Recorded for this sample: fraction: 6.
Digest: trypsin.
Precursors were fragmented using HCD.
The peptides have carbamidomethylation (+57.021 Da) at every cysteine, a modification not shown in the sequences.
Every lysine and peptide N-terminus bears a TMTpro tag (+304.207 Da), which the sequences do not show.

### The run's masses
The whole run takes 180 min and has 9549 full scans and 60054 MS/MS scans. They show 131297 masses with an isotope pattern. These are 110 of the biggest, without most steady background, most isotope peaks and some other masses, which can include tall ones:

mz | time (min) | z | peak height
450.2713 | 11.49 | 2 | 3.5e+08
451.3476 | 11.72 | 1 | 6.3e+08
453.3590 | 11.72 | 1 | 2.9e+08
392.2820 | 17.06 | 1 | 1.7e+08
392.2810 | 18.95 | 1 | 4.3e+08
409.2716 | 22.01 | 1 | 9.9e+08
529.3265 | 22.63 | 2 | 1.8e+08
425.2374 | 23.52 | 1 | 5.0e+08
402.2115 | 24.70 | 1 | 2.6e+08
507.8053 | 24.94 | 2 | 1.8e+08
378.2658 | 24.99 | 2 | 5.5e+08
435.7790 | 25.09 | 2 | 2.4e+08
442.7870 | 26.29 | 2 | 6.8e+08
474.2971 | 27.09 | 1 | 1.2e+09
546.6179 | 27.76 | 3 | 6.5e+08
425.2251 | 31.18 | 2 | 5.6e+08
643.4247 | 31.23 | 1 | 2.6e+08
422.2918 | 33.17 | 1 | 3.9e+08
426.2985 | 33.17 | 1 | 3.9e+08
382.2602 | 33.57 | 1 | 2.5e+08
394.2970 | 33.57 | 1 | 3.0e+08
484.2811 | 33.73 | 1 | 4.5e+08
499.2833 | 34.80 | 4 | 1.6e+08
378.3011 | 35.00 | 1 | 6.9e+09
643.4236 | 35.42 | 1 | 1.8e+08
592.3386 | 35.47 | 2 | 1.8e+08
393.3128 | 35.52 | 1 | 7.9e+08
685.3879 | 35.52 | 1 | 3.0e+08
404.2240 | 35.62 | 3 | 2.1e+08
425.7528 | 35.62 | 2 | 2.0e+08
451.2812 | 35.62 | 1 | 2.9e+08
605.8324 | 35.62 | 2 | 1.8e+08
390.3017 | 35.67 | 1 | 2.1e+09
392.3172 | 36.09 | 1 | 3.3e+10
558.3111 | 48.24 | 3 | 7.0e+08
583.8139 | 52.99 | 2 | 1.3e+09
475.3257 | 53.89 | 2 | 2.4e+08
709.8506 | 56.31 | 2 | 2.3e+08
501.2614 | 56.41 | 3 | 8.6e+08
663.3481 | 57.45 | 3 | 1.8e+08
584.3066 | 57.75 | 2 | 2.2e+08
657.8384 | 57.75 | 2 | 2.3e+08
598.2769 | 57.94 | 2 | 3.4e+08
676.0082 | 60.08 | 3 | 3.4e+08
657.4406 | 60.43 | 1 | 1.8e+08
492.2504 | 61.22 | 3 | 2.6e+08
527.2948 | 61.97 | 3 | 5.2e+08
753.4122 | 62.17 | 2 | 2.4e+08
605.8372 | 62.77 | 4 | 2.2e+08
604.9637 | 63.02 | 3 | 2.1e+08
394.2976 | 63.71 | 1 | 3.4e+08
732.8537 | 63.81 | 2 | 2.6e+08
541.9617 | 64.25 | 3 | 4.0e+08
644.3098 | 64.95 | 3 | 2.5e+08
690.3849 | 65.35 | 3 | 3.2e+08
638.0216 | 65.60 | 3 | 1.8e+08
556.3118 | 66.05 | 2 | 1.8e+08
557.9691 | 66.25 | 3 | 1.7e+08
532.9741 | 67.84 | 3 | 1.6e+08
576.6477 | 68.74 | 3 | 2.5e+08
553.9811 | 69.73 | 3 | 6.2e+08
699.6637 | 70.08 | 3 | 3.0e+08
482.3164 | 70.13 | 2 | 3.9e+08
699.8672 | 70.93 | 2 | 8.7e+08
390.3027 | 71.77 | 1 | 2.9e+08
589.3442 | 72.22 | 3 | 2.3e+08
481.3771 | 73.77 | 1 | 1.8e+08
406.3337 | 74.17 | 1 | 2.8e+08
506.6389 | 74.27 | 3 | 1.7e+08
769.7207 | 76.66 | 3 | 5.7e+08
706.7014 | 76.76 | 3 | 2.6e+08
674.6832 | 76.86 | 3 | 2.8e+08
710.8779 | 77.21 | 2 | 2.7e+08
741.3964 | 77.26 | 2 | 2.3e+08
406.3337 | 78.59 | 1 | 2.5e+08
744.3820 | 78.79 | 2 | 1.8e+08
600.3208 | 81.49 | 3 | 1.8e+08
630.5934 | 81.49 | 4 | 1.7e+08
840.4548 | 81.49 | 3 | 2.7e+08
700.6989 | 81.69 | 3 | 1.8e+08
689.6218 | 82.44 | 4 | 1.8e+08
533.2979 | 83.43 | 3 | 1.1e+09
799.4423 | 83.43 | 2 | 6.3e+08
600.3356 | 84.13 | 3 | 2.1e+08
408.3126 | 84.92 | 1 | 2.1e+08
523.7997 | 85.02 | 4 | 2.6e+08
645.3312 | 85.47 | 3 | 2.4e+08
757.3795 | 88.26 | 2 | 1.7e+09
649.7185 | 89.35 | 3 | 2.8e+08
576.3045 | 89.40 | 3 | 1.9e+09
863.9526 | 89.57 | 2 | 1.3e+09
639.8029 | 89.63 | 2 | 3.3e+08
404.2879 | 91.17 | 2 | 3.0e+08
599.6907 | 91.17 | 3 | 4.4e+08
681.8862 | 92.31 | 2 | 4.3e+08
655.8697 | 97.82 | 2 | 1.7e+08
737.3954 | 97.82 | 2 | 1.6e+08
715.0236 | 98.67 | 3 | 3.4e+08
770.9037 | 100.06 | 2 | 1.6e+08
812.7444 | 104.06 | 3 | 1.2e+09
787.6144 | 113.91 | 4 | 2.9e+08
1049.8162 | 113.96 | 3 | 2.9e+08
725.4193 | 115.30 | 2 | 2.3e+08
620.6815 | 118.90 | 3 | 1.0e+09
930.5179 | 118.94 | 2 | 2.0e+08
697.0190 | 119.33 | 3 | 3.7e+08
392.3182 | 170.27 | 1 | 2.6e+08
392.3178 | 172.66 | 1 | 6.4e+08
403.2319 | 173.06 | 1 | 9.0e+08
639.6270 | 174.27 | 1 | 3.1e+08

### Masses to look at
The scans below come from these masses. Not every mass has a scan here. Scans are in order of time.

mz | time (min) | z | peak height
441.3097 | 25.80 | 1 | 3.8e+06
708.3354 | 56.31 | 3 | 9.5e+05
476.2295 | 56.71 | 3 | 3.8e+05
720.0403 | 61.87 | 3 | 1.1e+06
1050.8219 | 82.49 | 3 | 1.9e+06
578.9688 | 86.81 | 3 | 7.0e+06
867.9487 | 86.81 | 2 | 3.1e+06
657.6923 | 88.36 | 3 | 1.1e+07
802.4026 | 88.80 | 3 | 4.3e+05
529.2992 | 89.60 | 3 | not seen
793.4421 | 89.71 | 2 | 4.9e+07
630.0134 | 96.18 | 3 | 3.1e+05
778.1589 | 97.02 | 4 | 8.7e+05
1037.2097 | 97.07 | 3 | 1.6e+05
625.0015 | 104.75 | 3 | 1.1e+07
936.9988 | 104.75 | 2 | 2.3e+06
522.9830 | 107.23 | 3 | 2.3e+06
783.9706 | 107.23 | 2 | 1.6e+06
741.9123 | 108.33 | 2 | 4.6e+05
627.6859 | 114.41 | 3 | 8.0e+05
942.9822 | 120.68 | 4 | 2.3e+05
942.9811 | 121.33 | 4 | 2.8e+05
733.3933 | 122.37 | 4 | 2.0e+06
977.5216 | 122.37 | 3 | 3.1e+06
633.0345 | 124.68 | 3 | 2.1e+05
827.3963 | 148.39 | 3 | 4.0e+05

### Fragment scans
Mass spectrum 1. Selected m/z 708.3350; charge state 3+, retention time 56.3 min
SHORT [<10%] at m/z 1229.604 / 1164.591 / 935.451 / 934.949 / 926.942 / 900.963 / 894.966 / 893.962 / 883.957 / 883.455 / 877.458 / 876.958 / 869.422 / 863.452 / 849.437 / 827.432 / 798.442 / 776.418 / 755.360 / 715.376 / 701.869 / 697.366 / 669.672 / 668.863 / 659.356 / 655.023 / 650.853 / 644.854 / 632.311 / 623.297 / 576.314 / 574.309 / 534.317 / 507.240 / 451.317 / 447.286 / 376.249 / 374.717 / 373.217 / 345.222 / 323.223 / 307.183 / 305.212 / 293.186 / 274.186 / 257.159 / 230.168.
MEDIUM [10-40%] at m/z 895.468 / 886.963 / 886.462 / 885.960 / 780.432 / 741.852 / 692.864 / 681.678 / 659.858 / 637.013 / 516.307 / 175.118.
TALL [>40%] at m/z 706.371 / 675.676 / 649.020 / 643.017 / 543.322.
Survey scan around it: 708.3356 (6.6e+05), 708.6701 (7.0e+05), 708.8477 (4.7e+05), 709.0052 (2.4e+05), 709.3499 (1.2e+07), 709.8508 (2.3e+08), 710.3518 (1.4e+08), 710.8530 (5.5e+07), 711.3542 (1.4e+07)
Sequence: AAS(ph)PYSQRPAS(ph)PTAVR, probability 0.99
Assigned peaks: y1 175.118; y2-NH3 257.159; y2 274.186; whole tag 305.212; y3 345.222; b1 376.249; b2 447.286; b3-H3PO4 516.307; y5 543.322; b8-H3PO4^2 574.309; y11-H3PO4^2 576.314; b8^2 623.297; internal PYSQR 632.311; precursor-H3PO4^3 675.676; y13-H3PO4^2 706.371; b11-H3PO4^2 741.852; y13^2 755.360; b5-H3PO4 776.418; y8-H3PO4 780.432; b6-H3PO4 863.452

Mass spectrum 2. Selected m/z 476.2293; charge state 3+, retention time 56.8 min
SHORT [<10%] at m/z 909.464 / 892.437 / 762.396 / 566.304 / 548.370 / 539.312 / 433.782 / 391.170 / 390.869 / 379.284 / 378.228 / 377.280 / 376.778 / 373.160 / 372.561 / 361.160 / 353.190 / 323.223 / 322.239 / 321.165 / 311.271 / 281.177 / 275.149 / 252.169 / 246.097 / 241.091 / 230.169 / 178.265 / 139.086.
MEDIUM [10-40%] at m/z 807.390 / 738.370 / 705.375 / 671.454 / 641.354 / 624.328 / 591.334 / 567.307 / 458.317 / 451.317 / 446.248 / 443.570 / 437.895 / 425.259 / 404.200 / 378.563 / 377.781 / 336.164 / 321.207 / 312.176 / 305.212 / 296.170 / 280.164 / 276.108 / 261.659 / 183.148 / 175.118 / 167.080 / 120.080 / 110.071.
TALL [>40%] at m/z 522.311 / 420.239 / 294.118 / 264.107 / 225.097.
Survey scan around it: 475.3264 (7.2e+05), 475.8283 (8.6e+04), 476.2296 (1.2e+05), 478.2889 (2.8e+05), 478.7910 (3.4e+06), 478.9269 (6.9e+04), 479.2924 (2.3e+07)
Sequence: DFGNS(ph)PLHR, probability 0.99
Assigned peaks: Imm-H 110.071; Imm-F 120.080; y1 175.118; y4^2 261.659; y5-H3PO4^2 296.170; whole tag 305.212; y2 312.176; y6-H3PO4^2 353.190; b1 420.239; y3 425.259; precursor-H3PO4^3 443.570; y4 522.311; a2 539.312; b2 567.307; y5-H3PO4 591.334; b3 624.328; y6-H3PO4 705.375; b4 738.370; y7-H3PO4 762.396; b5-H3PO4 807.390; y8-H3PO4 909.464

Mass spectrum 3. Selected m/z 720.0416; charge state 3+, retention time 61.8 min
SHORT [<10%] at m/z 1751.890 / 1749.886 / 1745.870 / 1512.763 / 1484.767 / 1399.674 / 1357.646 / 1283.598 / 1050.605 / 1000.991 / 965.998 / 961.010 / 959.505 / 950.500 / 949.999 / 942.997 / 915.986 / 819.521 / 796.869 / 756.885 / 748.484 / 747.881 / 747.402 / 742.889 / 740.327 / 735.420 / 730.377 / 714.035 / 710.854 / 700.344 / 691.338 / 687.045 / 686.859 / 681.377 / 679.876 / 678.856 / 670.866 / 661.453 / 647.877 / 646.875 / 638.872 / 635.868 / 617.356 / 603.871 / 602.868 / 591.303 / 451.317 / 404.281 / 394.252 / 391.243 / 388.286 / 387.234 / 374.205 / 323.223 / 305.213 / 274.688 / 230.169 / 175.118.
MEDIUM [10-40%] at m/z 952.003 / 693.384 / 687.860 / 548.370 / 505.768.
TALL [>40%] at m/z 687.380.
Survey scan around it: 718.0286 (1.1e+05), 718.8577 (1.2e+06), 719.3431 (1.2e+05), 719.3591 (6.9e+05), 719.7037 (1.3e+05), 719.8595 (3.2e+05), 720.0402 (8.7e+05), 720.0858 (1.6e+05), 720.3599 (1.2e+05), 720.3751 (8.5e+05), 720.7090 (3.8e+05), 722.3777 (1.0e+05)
Sequence: GGGDRPPS(ph)GSSASIPK, probability 0.95
Assigned peaks: y2^2 274.688; whole tag 305.213; b5^2 374.205; y1 451.317; b8-H3PO4^2 505.768; y2 548.370; b4 591.303; y3 661.453; precursor-H3PO4^3 687.380; b13-H3PO4^2 700.344; precursor-H2O^3 714.035; b5-NH3 730.377; y12-H3PO4^2 735.420; b13-H2O^2 740.327; b5 747.402; y4 748.484; b14-H3PO4^2 756.885; b14-H2O^2 796.869; y5 819.521; y8 1050.605; b13-H3PO4 1399.674; b14-H3PO4 1512.763

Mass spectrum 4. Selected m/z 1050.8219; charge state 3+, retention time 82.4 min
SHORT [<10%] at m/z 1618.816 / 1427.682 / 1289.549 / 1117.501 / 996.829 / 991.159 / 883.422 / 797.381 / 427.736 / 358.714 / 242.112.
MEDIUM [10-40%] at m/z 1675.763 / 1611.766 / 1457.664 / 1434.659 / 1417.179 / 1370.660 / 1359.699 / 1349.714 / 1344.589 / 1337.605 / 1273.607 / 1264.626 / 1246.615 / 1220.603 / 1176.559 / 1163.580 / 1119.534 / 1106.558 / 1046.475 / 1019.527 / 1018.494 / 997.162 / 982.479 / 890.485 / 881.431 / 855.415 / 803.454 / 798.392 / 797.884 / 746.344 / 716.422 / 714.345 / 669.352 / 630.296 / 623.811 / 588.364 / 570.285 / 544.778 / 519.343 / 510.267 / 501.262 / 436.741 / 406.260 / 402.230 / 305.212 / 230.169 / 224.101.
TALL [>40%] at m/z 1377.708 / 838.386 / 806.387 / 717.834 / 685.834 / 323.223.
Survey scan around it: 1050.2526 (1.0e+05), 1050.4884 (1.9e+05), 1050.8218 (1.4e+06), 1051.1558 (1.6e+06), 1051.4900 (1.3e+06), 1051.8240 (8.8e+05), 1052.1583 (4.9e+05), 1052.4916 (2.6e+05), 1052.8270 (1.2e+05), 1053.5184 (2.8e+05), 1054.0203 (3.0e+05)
Sequence: not identified

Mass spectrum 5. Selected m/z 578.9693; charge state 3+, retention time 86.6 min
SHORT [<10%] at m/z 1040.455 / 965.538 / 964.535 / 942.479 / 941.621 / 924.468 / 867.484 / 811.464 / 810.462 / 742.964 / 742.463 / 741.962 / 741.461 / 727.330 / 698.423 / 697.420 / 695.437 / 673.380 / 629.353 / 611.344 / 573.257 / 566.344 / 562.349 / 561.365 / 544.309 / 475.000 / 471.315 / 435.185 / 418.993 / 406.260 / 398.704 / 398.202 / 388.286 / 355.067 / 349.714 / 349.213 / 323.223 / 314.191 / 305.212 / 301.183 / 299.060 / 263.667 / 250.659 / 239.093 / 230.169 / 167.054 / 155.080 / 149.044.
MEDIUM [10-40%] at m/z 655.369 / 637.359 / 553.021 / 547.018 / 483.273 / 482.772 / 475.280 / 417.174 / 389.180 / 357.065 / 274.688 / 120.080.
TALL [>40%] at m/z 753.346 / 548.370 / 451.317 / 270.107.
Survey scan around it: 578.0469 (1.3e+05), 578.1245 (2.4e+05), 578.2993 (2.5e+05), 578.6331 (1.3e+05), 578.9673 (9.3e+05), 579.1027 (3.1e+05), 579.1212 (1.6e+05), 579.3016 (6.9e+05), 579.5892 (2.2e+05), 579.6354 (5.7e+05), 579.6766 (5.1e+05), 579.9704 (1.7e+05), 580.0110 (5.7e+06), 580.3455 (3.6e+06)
Sequence: TS(ph)PTPGDFPK, probability 0.99
Assigned peaks: Imm-F 120.080; internal PG 155.080; internal PGD 270.107; y2^2 274.688; whole tag 305.212; b1 406.260; internal PGDF 417.174; y1 451.317; b2-H3PO4 475.280; y6^2 482.772; y6^2 iso1 483.273; y2 548.370; b2 573.257; b4-H3PO4 673.380; y3 695.437; b4-H2O 753.346; y4 810.462; y4 iso1 811.464; y5 867.484; b7-H3PO4 942.479; y6 964.535; y6 iso1 965.538; b7 1040.455

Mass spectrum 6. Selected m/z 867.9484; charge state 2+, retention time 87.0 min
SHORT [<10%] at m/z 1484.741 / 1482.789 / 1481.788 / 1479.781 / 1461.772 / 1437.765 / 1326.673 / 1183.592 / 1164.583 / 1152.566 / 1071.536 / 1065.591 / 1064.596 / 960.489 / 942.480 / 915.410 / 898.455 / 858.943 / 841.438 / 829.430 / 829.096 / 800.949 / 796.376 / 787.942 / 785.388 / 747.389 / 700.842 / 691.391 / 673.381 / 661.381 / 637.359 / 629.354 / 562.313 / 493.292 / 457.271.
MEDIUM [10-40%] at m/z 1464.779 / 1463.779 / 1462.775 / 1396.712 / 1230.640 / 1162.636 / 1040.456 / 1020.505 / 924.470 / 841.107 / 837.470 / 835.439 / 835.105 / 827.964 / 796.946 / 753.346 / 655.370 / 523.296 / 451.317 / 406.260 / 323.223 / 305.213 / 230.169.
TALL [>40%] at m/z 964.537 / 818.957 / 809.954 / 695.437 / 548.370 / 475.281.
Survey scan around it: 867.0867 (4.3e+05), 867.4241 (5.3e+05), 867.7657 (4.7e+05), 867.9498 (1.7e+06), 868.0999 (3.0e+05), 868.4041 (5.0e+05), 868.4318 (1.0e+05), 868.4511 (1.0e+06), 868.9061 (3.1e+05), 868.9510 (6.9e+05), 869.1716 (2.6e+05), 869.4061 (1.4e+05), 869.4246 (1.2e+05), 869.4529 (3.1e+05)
Same neutral mass as scan 5, at another charge and at about the same time. Shared peaks include that scan's b1, b7, y1, y2, y3 and y6.
Sequence: TS(ph)PTPGDFPK, probability 0.98
Assigned peaks: whole tag 305.213; b1 406.260; y1 451.317; b2-H3PO4 475.281; y2 548.370; b4-H3PO4 673.381; y3 695.437; b4-H2O 753.346; precursor-H3PO4^2 818.957; precursor-H2O^2 858.943; b7-H3PO4 942.480; y6 964.537; b7 1040.456; y7 1065.591; y8 1162.636

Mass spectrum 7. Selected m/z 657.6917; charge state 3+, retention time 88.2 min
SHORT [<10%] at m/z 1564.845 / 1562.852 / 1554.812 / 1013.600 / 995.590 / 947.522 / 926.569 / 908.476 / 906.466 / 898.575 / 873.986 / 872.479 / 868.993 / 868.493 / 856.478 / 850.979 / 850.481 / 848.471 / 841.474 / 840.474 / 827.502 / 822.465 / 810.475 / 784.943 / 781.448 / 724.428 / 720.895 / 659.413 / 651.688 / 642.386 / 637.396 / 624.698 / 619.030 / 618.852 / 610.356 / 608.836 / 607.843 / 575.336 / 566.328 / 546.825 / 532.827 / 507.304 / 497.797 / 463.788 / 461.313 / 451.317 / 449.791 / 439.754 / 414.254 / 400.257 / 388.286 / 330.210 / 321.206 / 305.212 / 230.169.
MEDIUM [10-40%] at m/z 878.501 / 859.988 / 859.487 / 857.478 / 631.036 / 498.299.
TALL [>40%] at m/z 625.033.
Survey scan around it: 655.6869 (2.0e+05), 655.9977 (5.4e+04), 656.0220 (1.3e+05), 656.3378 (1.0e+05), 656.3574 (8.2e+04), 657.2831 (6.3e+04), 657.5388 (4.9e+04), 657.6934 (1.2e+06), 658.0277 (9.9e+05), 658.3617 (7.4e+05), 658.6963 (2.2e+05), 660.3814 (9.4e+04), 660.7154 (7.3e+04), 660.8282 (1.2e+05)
Sequence: RPTPAVS(ph)PGSWK, probability 0.99
Assigned peaks: whole tag 305.212; b3-H2O^2 321.206; b3^2 330.210; b5^2 414.254; y5^2 439.754; y1 451.317; b1 461.313; b6^2 463.788; b7-H3PO4^2 498.299; b8-H3PO4^2 546.825; b9-H3PO4^2 575.336; y9-H3PO4^2 607.843; b10-H3PO4^2 618.852; precursor-H3PO4^3 625.033; y2 637.396; b3-NH3 642.386; precursor-H2O^3 651.688; b3 659.413; y3 724.428; y4 781.448; b5-NH3 810.475; b5 827.502; y5 878.501; a6 898.575; b6 926.569; y6-H3PO4 947.522; b7-H3PO4 995.590

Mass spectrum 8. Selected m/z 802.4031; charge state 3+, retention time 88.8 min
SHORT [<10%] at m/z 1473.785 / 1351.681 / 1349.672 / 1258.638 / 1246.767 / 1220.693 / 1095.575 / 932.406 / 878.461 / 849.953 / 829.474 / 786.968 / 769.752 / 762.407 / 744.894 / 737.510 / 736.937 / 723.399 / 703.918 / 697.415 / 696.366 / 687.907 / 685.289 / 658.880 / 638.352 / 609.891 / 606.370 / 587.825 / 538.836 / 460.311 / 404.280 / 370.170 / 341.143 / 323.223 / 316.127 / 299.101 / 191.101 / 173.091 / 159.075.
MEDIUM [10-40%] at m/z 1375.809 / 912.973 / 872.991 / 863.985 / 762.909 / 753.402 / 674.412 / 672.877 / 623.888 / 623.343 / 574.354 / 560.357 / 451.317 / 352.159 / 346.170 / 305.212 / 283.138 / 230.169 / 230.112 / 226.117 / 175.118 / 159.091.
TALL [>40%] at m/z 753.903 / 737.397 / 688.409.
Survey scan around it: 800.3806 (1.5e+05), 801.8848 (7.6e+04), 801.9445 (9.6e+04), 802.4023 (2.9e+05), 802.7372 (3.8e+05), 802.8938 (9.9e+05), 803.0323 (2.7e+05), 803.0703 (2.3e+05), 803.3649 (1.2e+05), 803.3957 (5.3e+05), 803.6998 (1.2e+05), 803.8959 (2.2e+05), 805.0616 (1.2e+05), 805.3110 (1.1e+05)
Sequence: KVS(ph)NGAVEPQGSWEGTA, probability 0.95
Assigned peaks: internal GT 159.075; Imm-W 159.091; y2-H2O 173.091; y2 191.101; internal PQ 226.117; y3-H2O 230.112; internal PQG 283.138; whole tag 305.212; internal WE 316.127; internal PQGS 370.170; b5-H3PO4^2 538.836; b6-H3PO4^2 574.354; b5^2 587.825; b6^2 623.343; b7-H3PO4^2 623.888; b7^2 672.877; internal PQGSWE 685.289; b8-H3PO4^2 688.409; b9-H3PO4^2 736.937; b8^2 737.397; b1 737.510; b11-H3PO4^2 829.474; b10^2 849.953; b12-H3PO4^2 872.991; b11^2 878.461; b12-H2O^2 912.973; y9 932.406; b7-H3PO4 1246.767; b8-H3PO4 1375.809; b8 1473.785

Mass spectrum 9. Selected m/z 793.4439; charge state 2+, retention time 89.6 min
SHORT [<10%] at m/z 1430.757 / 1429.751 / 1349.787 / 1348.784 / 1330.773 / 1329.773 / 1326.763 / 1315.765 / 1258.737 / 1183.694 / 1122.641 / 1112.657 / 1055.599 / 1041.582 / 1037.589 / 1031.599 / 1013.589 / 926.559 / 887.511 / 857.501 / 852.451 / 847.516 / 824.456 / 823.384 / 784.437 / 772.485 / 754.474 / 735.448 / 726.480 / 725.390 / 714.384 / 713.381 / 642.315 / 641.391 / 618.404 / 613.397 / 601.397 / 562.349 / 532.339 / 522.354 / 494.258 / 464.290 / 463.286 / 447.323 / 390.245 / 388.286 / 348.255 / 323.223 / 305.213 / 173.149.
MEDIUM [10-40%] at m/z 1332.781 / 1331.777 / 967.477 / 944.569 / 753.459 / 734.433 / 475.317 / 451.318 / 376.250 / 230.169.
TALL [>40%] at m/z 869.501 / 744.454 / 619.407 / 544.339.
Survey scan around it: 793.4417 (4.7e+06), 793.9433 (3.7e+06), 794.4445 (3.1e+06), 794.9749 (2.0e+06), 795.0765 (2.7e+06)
Sequence: AVS(ph)PLDPAK, probability 0.99
Assigned peaks: whole tag 305.213; a1 348.255; b1 376.250; a2 447.323; y1 451.318; b2 475.317; internal PLDPA 494.258; y2 522.354; b3-H3PO4 544.339; y3-H2O 601.397; y3 619.407; b4-H3PO4 641.391; b3 642.315; y4 734.433; precursor-H3PO4^2 744.454; b5-H3PO4 754.474; precursor-H2O^2 784.437; a5 824.456; y5 847.516; b5 852.451; b6-H3PO4 869.501; y6-H2O 926.559; y6 944.569; b6 967.477; y7-H3PO4 1013.589; b8-H3PO4 1037.589; y8-H3PO4 1112.657

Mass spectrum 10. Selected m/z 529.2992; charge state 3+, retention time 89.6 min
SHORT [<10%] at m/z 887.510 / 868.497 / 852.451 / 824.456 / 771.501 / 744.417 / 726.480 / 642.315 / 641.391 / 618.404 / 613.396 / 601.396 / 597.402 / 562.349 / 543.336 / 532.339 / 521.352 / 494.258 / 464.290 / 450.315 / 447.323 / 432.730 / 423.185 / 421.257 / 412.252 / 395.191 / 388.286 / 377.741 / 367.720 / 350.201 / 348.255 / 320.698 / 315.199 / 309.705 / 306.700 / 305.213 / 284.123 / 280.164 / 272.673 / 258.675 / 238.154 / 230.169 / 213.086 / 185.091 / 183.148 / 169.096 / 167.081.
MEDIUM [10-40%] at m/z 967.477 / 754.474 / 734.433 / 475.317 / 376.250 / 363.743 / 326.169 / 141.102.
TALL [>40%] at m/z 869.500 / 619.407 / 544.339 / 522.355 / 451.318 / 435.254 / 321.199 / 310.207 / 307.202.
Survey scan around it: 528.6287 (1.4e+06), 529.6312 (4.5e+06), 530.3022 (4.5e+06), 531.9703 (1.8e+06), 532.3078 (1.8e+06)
The same neutral mass as scan 9, at another charge and at about the same time. The peaks in common include scan 9's b2, b3, b5, b6, y1, y2, y3 and y4.
Sequence: AVS(ph)PLDPAK, probability 0.99
Assigned peaks: internal PA-CO 141.102; internal PA 169.096; internal DP-CO 185.091; internal DP 213.086; internal DPA 284.123; whole tag 305.213; y3^2 310.207; internal PLD 326.169; a1 348.255; y4^2 367.720; b1 376.250; a2 447.323; y1 451.318; b2 475.317; internal PLDPA 494.258; y2 522.355; b3-H3PO4 544.339; y3-H2O 601.396; y3 619.407; b4-H3PO4 641.391; b3 642.315; y4 734.433; b5-H3PO4 754.474; a5 824.456; b5 852.451; b6-H3PO4 869.500; b6 967.477

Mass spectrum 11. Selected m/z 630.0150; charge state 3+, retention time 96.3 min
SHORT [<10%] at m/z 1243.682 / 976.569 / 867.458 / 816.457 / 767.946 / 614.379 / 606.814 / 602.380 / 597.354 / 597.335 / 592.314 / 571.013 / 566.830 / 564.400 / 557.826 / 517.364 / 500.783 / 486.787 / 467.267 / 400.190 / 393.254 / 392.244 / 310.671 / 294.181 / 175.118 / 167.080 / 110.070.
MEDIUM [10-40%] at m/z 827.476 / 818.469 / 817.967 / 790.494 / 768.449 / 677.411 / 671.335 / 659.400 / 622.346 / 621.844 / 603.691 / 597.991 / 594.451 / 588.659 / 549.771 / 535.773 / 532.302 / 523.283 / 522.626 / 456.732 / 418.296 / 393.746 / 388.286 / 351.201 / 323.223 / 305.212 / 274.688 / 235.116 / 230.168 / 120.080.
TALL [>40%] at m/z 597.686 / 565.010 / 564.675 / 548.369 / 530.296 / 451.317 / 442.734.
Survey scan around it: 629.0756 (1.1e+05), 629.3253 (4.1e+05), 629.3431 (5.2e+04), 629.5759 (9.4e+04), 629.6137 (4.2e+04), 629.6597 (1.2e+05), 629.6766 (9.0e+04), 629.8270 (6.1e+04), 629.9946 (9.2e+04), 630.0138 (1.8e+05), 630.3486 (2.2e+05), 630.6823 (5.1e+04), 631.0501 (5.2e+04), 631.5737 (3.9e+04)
Sequence: RGS(ph)NIWLEPK, probability 0.98
Assigned peaks: y2^2 274.688; b3-H3PO4^2 294.181; whole tag 305.212; b4-H3PO4^2 351.201; b4^2 400.190; y1 451.317; b5^2 456.732; b6-H3PO4^2 500.783; y2 548.369; b6^2 549.771; precursor-H3PO4^3 597.354; b8-H3PO4^2 621.844; y3-H2O 659.400; y3 677.411; y4 790.494; y5 976.569

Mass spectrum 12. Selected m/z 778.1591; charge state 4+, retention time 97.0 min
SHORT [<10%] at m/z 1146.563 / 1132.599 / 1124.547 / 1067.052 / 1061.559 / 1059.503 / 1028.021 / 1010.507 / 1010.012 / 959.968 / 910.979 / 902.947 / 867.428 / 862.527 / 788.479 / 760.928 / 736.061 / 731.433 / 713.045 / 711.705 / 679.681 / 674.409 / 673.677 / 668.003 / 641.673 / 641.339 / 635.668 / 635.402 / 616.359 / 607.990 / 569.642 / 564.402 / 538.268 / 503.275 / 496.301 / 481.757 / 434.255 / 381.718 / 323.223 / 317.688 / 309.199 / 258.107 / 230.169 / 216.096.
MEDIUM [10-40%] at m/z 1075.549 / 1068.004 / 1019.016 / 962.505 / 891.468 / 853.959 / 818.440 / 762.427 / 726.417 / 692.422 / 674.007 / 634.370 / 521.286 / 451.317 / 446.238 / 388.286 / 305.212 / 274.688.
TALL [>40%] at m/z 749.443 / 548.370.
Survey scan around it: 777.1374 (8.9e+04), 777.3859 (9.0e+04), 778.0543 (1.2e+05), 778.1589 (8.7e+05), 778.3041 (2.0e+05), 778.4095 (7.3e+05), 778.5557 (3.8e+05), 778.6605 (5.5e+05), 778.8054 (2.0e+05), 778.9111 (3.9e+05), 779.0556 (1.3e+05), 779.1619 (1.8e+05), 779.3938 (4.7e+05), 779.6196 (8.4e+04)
Sequence: ESLQEAGKS(ph)DANTDLIGGSPK, probability 0.98
Assigned peaks: internal NT 216.096; internal QE 258.107; y2^2 274.688; whole tag 305.212; y3-H2O^2 309.199; b1 434.255; y1 451.317; b2-H2O 503.275; b2 521.286; y2 548.370; b3-H2O 616.359; b3 634.370; y3 635.402; y4-H2O 674.409; y4 692.422; b8^2 726.417; y5-H2O 731.433; y5 749.443; b9-H3PO4^2 760.928; b4 762.427; b10-H3PO4^2 818.440; b11-H3PO4^2 853.959; y6 862.527; b10^2 867.428; b5 891.468; b11^2 902.947; b12-H3PO4^2 910.979; b12^2 959.968; b6 962.505; b14-H3PO4^2 1019.016; b14^2 1068.004; b15-H3PO4^2 1075.549; b15^2 1124.547

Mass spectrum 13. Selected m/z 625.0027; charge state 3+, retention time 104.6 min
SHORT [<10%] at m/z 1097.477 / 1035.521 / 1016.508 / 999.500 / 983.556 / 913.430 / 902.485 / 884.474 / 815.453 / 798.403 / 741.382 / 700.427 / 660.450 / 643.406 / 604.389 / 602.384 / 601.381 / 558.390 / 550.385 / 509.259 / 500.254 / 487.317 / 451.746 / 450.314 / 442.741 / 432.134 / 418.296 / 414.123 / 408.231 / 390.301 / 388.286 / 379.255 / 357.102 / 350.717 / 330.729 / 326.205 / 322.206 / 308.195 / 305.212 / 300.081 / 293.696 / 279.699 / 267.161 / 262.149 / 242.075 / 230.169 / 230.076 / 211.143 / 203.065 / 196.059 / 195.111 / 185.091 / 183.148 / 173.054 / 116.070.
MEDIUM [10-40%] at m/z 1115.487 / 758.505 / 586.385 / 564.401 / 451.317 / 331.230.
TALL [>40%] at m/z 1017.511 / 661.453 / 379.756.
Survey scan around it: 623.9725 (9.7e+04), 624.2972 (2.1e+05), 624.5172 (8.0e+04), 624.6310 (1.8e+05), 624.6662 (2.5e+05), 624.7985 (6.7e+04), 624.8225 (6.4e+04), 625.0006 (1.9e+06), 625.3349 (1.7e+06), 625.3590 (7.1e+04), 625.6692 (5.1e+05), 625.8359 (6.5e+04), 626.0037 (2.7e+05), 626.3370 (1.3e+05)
Sequence: LS(ph)VGGDSDPPLK, probability 0.99
Assigned peaks: internal GD 173.054; internal PL-CO 183.148; internal PP 195.111; internal DS 203.065; internal PL 211.143; internal GGD 230.076; whole tag 305.212; internal PPL 308.195; y3^2 331.230; y4^2 379.756; a1 390.301; b1 418.296; y1 451.317; b2-H3PO4 487.317; y2 564.401; b3-H3PO4 586.385; b4-H3PO4 643.406; y3 661.453; b5-H3PO4 700.427; b4 741.382; y4 758.505; b5 798.403; b6-H3PO4 815.453; b7-H3PO4 902.485; b6 913.430; b8-H3PO4 1017.511; b8-H2O 1097.477; b8 1115.487

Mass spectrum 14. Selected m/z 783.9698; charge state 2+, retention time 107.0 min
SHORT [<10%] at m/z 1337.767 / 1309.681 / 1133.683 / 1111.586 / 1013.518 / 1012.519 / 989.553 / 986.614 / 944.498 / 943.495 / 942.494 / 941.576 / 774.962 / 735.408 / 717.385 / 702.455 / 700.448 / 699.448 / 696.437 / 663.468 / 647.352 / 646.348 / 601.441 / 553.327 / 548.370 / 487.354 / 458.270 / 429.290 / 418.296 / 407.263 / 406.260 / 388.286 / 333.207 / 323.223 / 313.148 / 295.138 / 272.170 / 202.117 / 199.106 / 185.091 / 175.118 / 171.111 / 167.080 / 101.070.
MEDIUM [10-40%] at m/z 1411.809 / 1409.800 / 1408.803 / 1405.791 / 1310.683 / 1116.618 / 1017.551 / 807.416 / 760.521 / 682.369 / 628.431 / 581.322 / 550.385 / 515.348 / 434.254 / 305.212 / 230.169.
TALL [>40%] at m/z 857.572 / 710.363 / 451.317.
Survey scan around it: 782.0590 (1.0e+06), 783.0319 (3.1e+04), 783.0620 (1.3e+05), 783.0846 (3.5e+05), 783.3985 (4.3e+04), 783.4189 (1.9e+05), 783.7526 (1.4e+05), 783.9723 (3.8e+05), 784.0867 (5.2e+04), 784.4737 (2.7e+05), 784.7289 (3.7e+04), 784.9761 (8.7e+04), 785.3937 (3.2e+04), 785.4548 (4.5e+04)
Sequence: EFEPPIVK, probability 0.99
Assigned peaks: whole tag 305.212; a1 406.260; internal PPIV 407.263; y5^2 429.290; b1 434.254; y1 451.317; y2 550.385; a2 553.327; b2 581.322; y3 663.468; a3 682.369; b3 710.363; y4 760.521; precursor-H2O^2 774.962; b4 807.416; y5 857.572; y6 986.614; a6 989.553; b6 1017.551; b7 1116.618; y7 1133.683

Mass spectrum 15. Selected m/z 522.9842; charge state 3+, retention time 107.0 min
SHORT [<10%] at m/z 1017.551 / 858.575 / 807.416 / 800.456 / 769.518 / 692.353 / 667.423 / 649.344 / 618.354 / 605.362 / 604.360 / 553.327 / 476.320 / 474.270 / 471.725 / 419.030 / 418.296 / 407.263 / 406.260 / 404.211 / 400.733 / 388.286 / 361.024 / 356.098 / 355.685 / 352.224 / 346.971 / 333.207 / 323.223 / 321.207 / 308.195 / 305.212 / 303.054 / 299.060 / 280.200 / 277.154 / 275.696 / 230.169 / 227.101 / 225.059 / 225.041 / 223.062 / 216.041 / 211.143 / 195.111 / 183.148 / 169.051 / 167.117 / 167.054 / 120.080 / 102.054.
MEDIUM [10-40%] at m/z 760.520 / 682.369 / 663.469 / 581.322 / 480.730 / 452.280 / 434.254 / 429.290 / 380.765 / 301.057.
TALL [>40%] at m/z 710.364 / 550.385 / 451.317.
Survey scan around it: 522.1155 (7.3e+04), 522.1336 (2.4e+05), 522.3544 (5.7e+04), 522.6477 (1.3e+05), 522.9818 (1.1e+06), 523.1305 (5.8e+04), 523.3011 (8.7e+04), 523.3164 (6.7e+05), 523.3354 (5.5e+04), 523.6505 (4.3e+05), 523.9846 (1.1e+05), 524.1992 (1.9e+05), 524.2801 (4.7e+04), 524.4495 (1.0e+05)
The same neutral mass as scan 14, in a different charge state and at about the same time. Recurring here: that scan's b3, b4, b6, y1, y2, y3, y4 and y5^2.
Sequence: EFEPPIVK, probability 0.99
Assigned peaks: Imm-E 102.054; Imm-F 120.080; internal PP-CO 167.117; internal PI-CO 183.148; internal PP 195.111; internal PI 211.143; internal EP 227.101; y2^2 275.696; whole tag 305.212; internal PPI 308.195; y4^2 380.765; a1 406.260; internal PPIV 407.263; y5^2 429.290; b1 434.254; y1 451.317; y2 550.385; a2 553.327; b2 581.322; y3 663.469; a3 682.369; b3-H2O 692.353; b3 710.364; y4 760.520; b4 807.416; b6 1017.551

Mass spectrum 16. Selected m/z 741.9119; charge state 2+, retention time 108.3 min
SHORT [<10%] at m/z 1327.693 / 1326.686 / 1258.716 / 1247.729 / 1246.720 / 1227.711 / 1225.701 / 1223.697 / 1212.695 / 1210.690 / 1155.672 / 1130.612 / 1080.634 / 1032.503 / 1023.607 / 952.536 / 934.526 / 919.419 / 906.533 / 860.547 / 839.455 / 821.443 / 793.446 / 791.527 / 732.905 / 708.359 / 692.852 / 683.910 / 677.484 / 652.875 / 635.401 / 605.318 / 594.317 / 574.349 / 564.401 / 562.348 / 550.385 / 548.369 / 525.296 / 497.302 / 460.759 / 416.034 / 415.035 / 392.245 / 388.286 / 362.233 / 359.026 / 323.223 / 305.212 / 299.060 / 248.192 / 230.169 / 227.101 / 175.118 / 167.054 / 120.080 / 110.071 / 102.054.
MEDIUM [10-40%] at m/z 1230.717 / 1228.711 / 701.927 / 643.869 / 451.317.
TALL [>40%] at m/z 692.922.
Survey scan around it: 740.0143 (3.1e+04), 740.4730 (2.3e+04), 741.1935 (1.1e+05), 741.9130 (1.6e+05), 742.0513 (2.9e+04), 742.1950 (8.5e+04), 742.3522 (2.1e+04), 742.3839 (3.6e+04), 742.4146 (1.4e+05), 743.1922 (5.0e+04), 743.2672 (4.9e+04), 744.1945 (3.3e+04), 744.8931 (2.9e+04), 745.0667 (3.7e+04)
Sequence: GYS(ph)NLLK, probability 0.99
Assigned peaks: whole tag 305.212; b1 362.233; y1 451.317; a2 497.302; b2 525.296; y2 564.401; b3-H3PO4 594.317; y3 677.484; precursor-H3PO4^2 692.922; b4-H3PO4 708.359; precursor-H2O^2 732.905; y4 791.527; b5-H3PO4 821.443; y5-H3PO4 860.547; b5 919.419; b6-H3PO4 934.526; y6-H3PO4 1023.607; b6 1032.503

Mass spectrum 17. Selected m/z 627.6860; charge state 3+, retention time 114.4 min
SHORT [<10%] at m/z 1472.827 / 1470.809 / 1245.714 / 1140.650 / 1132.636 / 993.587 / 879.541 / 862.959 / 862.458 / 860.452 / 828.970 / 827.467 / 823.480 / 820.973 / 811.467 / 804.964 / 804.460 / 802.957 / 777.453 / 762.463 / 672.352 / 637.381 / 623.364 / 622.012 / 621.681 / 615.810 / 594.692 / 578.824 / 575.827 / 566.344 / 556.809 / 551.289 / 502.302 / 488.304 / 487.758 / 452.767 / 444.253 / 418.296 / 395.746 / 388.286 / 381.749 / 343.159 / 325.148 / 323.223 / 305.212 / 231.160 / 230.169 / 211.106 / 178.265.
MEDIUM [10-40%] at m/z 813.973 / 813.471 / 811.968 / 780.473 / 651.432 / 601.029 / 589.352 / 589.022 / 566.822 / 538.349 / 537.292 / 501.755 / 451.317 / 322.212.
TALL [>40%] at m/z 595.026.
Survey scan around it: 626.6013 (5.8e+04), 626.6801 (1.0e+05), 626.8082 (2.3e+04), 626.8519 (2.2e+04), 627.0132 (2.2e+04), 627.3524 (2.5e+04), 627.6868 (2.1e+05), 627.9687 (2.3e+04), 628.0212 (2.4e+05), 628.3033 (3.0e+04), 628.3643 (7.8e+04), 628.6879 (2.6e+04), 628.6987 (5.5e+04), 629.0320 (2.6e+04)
Sequence: RLS(ph)FNVELSK, probability 0.98
Assigned peaks: b1^2 231.160; whole tag 305.212; b3-H3PO4^2 322.212; internal NVE-H2O 325.148; internal NVE 343.159; b4-H3PO4^2 395.746; y1 451.317; b5-H3PO4^2 452.767; b5^2 501.755; b6-H3PO4^2 502.302; y2 538.349; b6^2 551.289; b7-H3PO4^2 566.822; precursor-H3PO4^3 595.026; b7^2 615.810; precursor-H2O^3 621.681; precursor-NH3^3 622.012; b8-H3PO4^2 623.364; y3 651.432; b8^2 672.352; y4-H2O 762.463; y4 780.473; y5 879.541; y6 993.587; b7-H3PO4 1132.636; y7 1140.650; b8-H3PO4 1245.714

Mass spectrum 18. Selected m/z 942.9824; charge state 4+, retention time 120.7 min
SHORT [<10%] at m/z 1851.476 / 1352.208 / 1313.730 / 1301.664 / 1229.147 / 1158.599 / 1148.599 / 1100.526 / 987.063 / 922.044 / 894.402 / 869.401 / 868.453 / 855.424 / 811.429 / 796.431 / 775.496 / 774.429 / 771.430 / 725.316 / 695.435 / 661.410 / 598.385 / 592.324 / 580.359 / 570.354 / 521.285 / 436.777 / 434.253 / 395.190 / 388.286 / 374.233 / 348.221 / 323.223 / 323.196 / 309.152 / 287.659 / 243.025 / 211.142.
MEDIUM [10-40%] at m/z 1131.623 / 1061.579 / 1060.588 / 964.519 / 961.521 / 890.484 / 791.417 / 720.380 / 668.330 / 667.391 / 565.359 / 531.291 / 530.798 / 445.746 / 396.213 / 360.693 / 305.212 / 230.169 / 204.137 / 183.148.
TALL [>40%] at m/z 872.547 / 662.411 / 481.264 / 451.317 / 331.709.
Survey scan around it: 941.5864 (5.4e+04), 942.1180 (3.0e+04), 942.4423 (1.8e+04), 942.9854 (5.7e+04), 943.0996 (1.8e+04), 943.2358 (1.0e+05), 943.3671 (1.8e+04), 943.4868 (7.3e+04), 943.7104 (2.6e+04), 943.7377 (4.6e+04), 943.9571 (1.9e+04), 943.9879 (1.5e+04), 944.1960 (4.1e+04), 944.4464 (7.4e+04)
Sequence: ESAQAVAVALS(ph)PKES(ph)SEDTEVPLPNK, probability 0.40 / ESAQAVAVALS(ph)PKESS(ph)EDTEVPLPNK, probability 0.35 / ESAQAVAVALS(ph)PKESSEDT(ph)EVPLPNK, probability 0.15
Assigned peaks (best match): internal PL-CO 183.148; internal PL 211.142; whole tag 305.212; y3-NH3^2 323.196; y3^2 331.709; b1 434.253; y5^2 436.777; y1 451.317; b2 521.285; y2 565.359; b3 592.324; y3 662.411; b4 720.380; y4 775.496; b5 791.417; y5 872.547; b6 890.484; b13-H3PO4^2 922.044; b7 961.521; b8 1060.588; b9 1131.623; b11-H3PO4 1313.730

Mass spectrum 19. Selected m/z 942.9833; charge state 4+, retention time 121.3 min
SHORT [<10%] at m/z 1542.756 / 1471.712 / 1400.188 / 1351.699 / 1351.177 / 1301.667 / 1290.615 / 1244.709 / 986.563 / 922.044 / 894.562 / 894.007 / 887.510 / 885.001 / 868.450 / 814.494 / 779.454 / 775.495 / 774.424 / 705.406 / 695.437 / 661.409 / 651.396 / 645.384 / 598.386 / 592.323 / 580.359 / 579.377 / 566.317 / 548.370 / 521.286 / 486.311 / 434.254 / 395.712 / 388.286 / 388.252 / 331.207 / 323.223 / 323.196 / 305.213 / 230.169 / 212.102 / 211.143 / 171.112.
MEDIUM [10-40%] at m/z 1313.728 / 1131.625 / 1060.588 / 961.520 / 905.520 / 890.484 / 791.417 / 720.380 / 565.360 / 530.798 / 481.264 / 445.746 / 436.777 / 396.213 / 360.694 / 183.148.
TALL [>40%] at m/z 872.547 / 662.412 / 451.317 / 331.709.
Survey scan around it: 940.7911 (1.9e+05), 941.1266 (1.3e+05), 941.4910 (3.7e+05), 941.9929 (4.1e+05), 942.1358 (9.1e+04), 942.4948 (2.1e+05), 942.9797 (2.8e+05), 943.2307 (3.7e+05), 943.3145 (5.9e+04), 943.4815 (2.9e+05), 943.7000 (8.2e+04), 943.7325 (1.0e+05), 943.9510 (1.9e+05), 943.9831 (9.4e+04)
Sequence: ESAQAVAVALS(ph)PKESS(ph)EDTEVPLPNK, probability 0.40 / ESAQAVAVALS(ph)PKES(ph)SEDTEVPLPNK, probability 0.30 / ESAQAVAVALS(ph)PKESSEDT(ph)EVPLPNK, probability 0.25
Assigned peaks (best match): internal AV 171.112; internal PL-CO 183.148; internal PL 211.143; internal PN 212.102; whole tag 305.213; y3-NH3^2 323.196; y3^2 331.709; y4^2 388.252; b1 434.254; y5^2 436.777; y1 451.317; y6^2 486.311; b2 521.286; y2 565.360; b3 592.323; y3-NH3 645.384; y3 662.412; b4 720.380; y4 775.495; b5 791.417; y5 872.547; b6 890.484; b13-H3PO4^2 922.044; b7 961.520; b14-H3PO4^2 986.563; b8 1060.588; b9 1131.625; b10 1244.709; b11-H3PO4 1313.728; b21-H3PO4^2 1400.188

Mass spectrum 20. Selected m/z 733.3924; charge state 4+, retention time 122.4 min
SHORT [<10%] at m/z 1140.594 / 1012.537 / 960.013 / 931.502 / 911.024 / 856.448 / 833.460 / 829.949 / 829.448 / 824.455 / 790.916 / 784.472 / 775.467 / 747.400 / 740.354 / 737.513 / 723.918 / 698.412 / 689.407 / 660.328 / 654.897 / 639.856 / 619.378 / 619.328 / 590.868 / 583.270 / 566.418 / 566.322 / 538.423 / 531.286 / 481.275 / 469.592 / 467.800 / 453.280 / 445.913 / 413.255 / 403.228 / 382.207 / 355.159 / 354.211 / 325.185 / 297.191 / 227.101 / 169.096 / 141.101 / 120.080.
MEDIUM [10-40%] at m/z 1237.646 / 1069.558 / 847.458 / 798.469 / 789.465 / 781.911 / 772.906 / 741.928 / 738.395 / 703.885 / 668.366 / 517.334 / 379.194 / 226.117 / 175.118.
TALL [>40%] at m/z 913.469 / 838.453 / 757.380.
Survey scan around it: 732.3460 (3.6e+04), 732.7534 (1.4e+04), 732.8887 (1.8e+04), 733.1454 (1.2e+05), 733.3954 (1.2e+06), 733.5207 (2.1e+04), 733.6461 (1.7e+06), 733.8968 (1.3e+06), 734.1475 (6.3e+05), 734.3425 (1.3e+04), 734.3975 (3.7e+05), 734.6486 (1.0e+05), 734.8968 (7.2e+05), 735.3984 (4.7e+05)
Sequence: KQS(ph)VFGASSLPAGVGVPEQLDR, probability 0.95
Assigned peaks: Imm-F 120.080; internal PA-CO 141.101; internal PA 169.096; y1 175.118; internal PAG 226.117; internal PE 227.101; internal PAGV 325.185; internal PEQ 355.159; y6^2 379.194; internal PAGVG 382.207; y3 403.228; b3-H3PO4^2 467.800; internal PAGVGV 481.275; b4-H3PO4^2 517.334; y4 531.286; b4^2 566.322; internal PEQLD 583.270; b5-H3PO4^2 590.868; y12^2 619.328; b6-H3PO4^2 619.378; b5^2 639.856; b7-H3PO4^2 654.897; y5 660.328; b6^2 668.366; b8-H3PO4^2 698.412; b7^2 703.885; b1 737.513; b8-H2O^2 738.395; y6-NH3 740.354; b9-H3PO4^2 741.928; b8^2 747.400; y6 757.380; b9-H2O^2 781.911; b9^2 790.916; b10-H3PO4^2 798.469; b10^2 847.458; y7 856.448; b13-H3PO4^2 911.024; y8 913.469; b12^2 931.502; b13^2 960.013; y9 1012.537; y10 1069.558; y11 1140.594; y12 1237.646

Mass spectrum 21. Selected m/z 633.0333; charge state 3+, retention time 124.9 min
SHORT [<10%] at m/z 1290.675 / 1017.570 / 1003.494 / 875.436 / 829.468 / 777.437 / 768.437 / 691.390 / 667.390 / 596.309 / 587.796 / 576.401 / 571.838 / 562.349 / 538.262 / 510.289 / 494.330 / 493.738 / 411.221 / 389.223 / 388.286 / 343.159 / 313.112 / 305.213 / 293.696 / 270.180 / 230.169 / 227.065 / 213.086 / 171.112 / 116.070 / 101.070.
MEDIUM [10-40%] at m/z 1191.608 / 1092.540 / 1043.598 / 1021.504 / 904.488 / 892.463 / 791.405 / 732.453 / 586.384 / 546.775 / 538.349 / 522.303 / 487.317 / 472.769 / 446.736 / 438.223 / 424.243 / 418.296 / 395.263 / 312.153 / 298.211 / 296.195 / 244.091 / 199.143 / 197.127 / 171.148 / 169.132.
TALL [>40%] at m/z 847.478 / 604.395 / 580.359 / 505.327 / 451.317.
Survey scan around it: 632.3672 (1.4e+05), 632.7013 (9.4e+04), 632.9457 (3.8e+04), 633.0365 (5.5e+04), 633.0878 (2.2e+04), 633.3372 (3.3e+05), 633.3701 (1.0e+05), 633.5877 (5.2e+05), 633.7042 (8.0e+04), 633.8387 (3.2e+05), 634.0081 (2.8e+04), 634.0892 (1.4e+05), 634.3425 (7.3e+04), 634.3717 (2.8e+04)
Sequence: unassigned

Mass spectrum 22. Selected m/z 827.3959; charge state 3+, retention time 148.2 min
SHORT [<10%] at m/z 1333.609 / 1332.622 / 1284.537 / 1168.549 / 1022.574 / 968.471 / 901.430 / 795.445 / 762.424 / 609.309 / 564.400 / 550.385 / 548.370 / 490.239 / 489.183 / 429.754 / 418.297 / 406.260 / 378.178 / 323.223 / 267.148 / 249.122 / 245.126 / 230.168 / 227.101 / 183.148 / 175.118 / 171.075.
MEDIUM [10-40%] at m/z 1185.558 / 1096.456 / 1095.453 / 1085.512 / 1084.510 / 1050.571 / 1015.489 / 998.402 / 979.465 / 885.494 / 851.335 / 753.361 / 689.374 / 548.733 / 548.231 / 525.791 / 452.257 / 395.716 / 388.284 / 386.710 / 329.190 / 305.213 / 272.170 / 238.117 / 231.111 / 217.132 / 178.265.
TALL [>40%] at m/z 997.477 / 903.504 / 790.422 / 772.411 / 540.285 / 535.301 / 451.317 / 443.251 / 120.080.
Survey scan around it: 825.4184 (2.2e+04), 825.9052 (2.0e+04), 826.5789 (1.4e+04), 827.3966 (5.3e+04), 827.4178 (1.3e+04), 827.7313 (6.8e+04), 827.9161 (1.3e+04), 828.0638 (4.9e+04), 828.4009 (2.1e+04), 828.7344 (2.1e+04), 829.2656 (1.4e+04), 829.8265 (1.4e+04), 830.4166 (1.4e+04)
Sequence: TEPGTLFFTSPFGSS(ph)PNGPR, probability 0.95
Assigned peaks: Imm-F 120.080; y1 175.118; internal PF-CO 217.132; internal EP 227.101; internal FT-H2O 231.111; internal PF 245.126; internal FT 249.122; y2 272.170; whole tag 305.213; y3 329.190; b1 406.260; b2 535.301; y5 540.285; y10^2 548.231; y10^2 iso1 548.733; y6-H3PO4 609.309; b4 689.374; y8-H3PO4 753.361; a5 762.424; b5-H2O 772.411; b5 790.422; y8 851.335; b6-H2O 885.494; b6 903.504; y10-H3PO4 997.477; y9 998.402; a7 1022.574; b7 1050.571; y11-H3PO4 1084.510; y11-H3PO4 iso1 1085.512; y10 1095.453; y10 iso1 1096.456; y12-H3PO4 1185.558; y13-H3PO4 1332.622

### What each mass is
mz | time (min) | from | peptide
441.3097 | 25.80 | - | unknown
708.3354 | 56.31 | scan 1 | AAS(ph)PYSQRPAS(ph)PTAVR
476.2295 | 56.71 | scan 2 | DFGNS(ph)PLHR
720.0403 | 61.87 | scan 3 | GGGDRPPS(ph)GSSASIPK
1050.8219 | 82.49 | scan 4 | unknown
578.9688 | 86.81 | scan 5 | TS(ph)PTPGDFPK
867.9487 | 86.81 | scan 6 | TS(ph)PTPGDFPK
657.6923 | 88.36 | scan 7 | RPTPAVS(ph)PGSWK
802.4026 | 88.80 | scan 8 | KVS(ph)NGAVEPQGSWEGTA
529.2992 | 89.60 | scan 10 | AVS(ph)PLDPAK
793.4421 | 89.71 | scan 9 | AVS(ph)PLDPAK
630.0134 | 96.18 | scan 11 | RGS(ph)NIWLEPK
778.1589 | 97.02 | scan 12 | ESLQEAGKS(ph)DANTDLIGGSPK
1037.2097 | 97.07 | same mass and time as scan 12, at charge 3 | ESLQEAGKS(ph)DANTDLIGGSPK
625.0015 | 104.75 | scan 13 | LS(ph)VGGDSDPPLK
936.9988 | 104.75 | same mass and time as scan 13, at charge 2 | LS(ph)VGGDSDPPLK
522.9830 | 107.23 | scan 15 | EFEPPIVK
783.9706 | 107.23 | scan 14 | EFEPPIVK
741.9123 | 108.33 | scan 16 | GYS(ph)NLLK
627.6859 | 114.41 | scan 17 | RLS(ph)FNVELSK
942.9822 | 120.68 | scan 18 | ESAQAVAVALS(ph)PKES(ph)SEDTEVPLPNK (site uncertain)
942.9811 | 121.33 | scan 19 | ESAQAVAVALS(ph)PKESS(ph)EDTEVPLPNK (site uncertain)
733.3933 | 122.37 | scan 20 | KQS(ph)VFGASSLPAGVGVPEQLDR
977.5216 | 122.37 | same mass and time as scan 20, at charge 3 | KQS(ph)VFGASSLPAGVGVPEQLDR
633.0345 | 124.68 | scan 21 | unknown
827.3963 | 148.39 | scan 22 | TEPGTLFFTSPFGSS(ph)PNGPR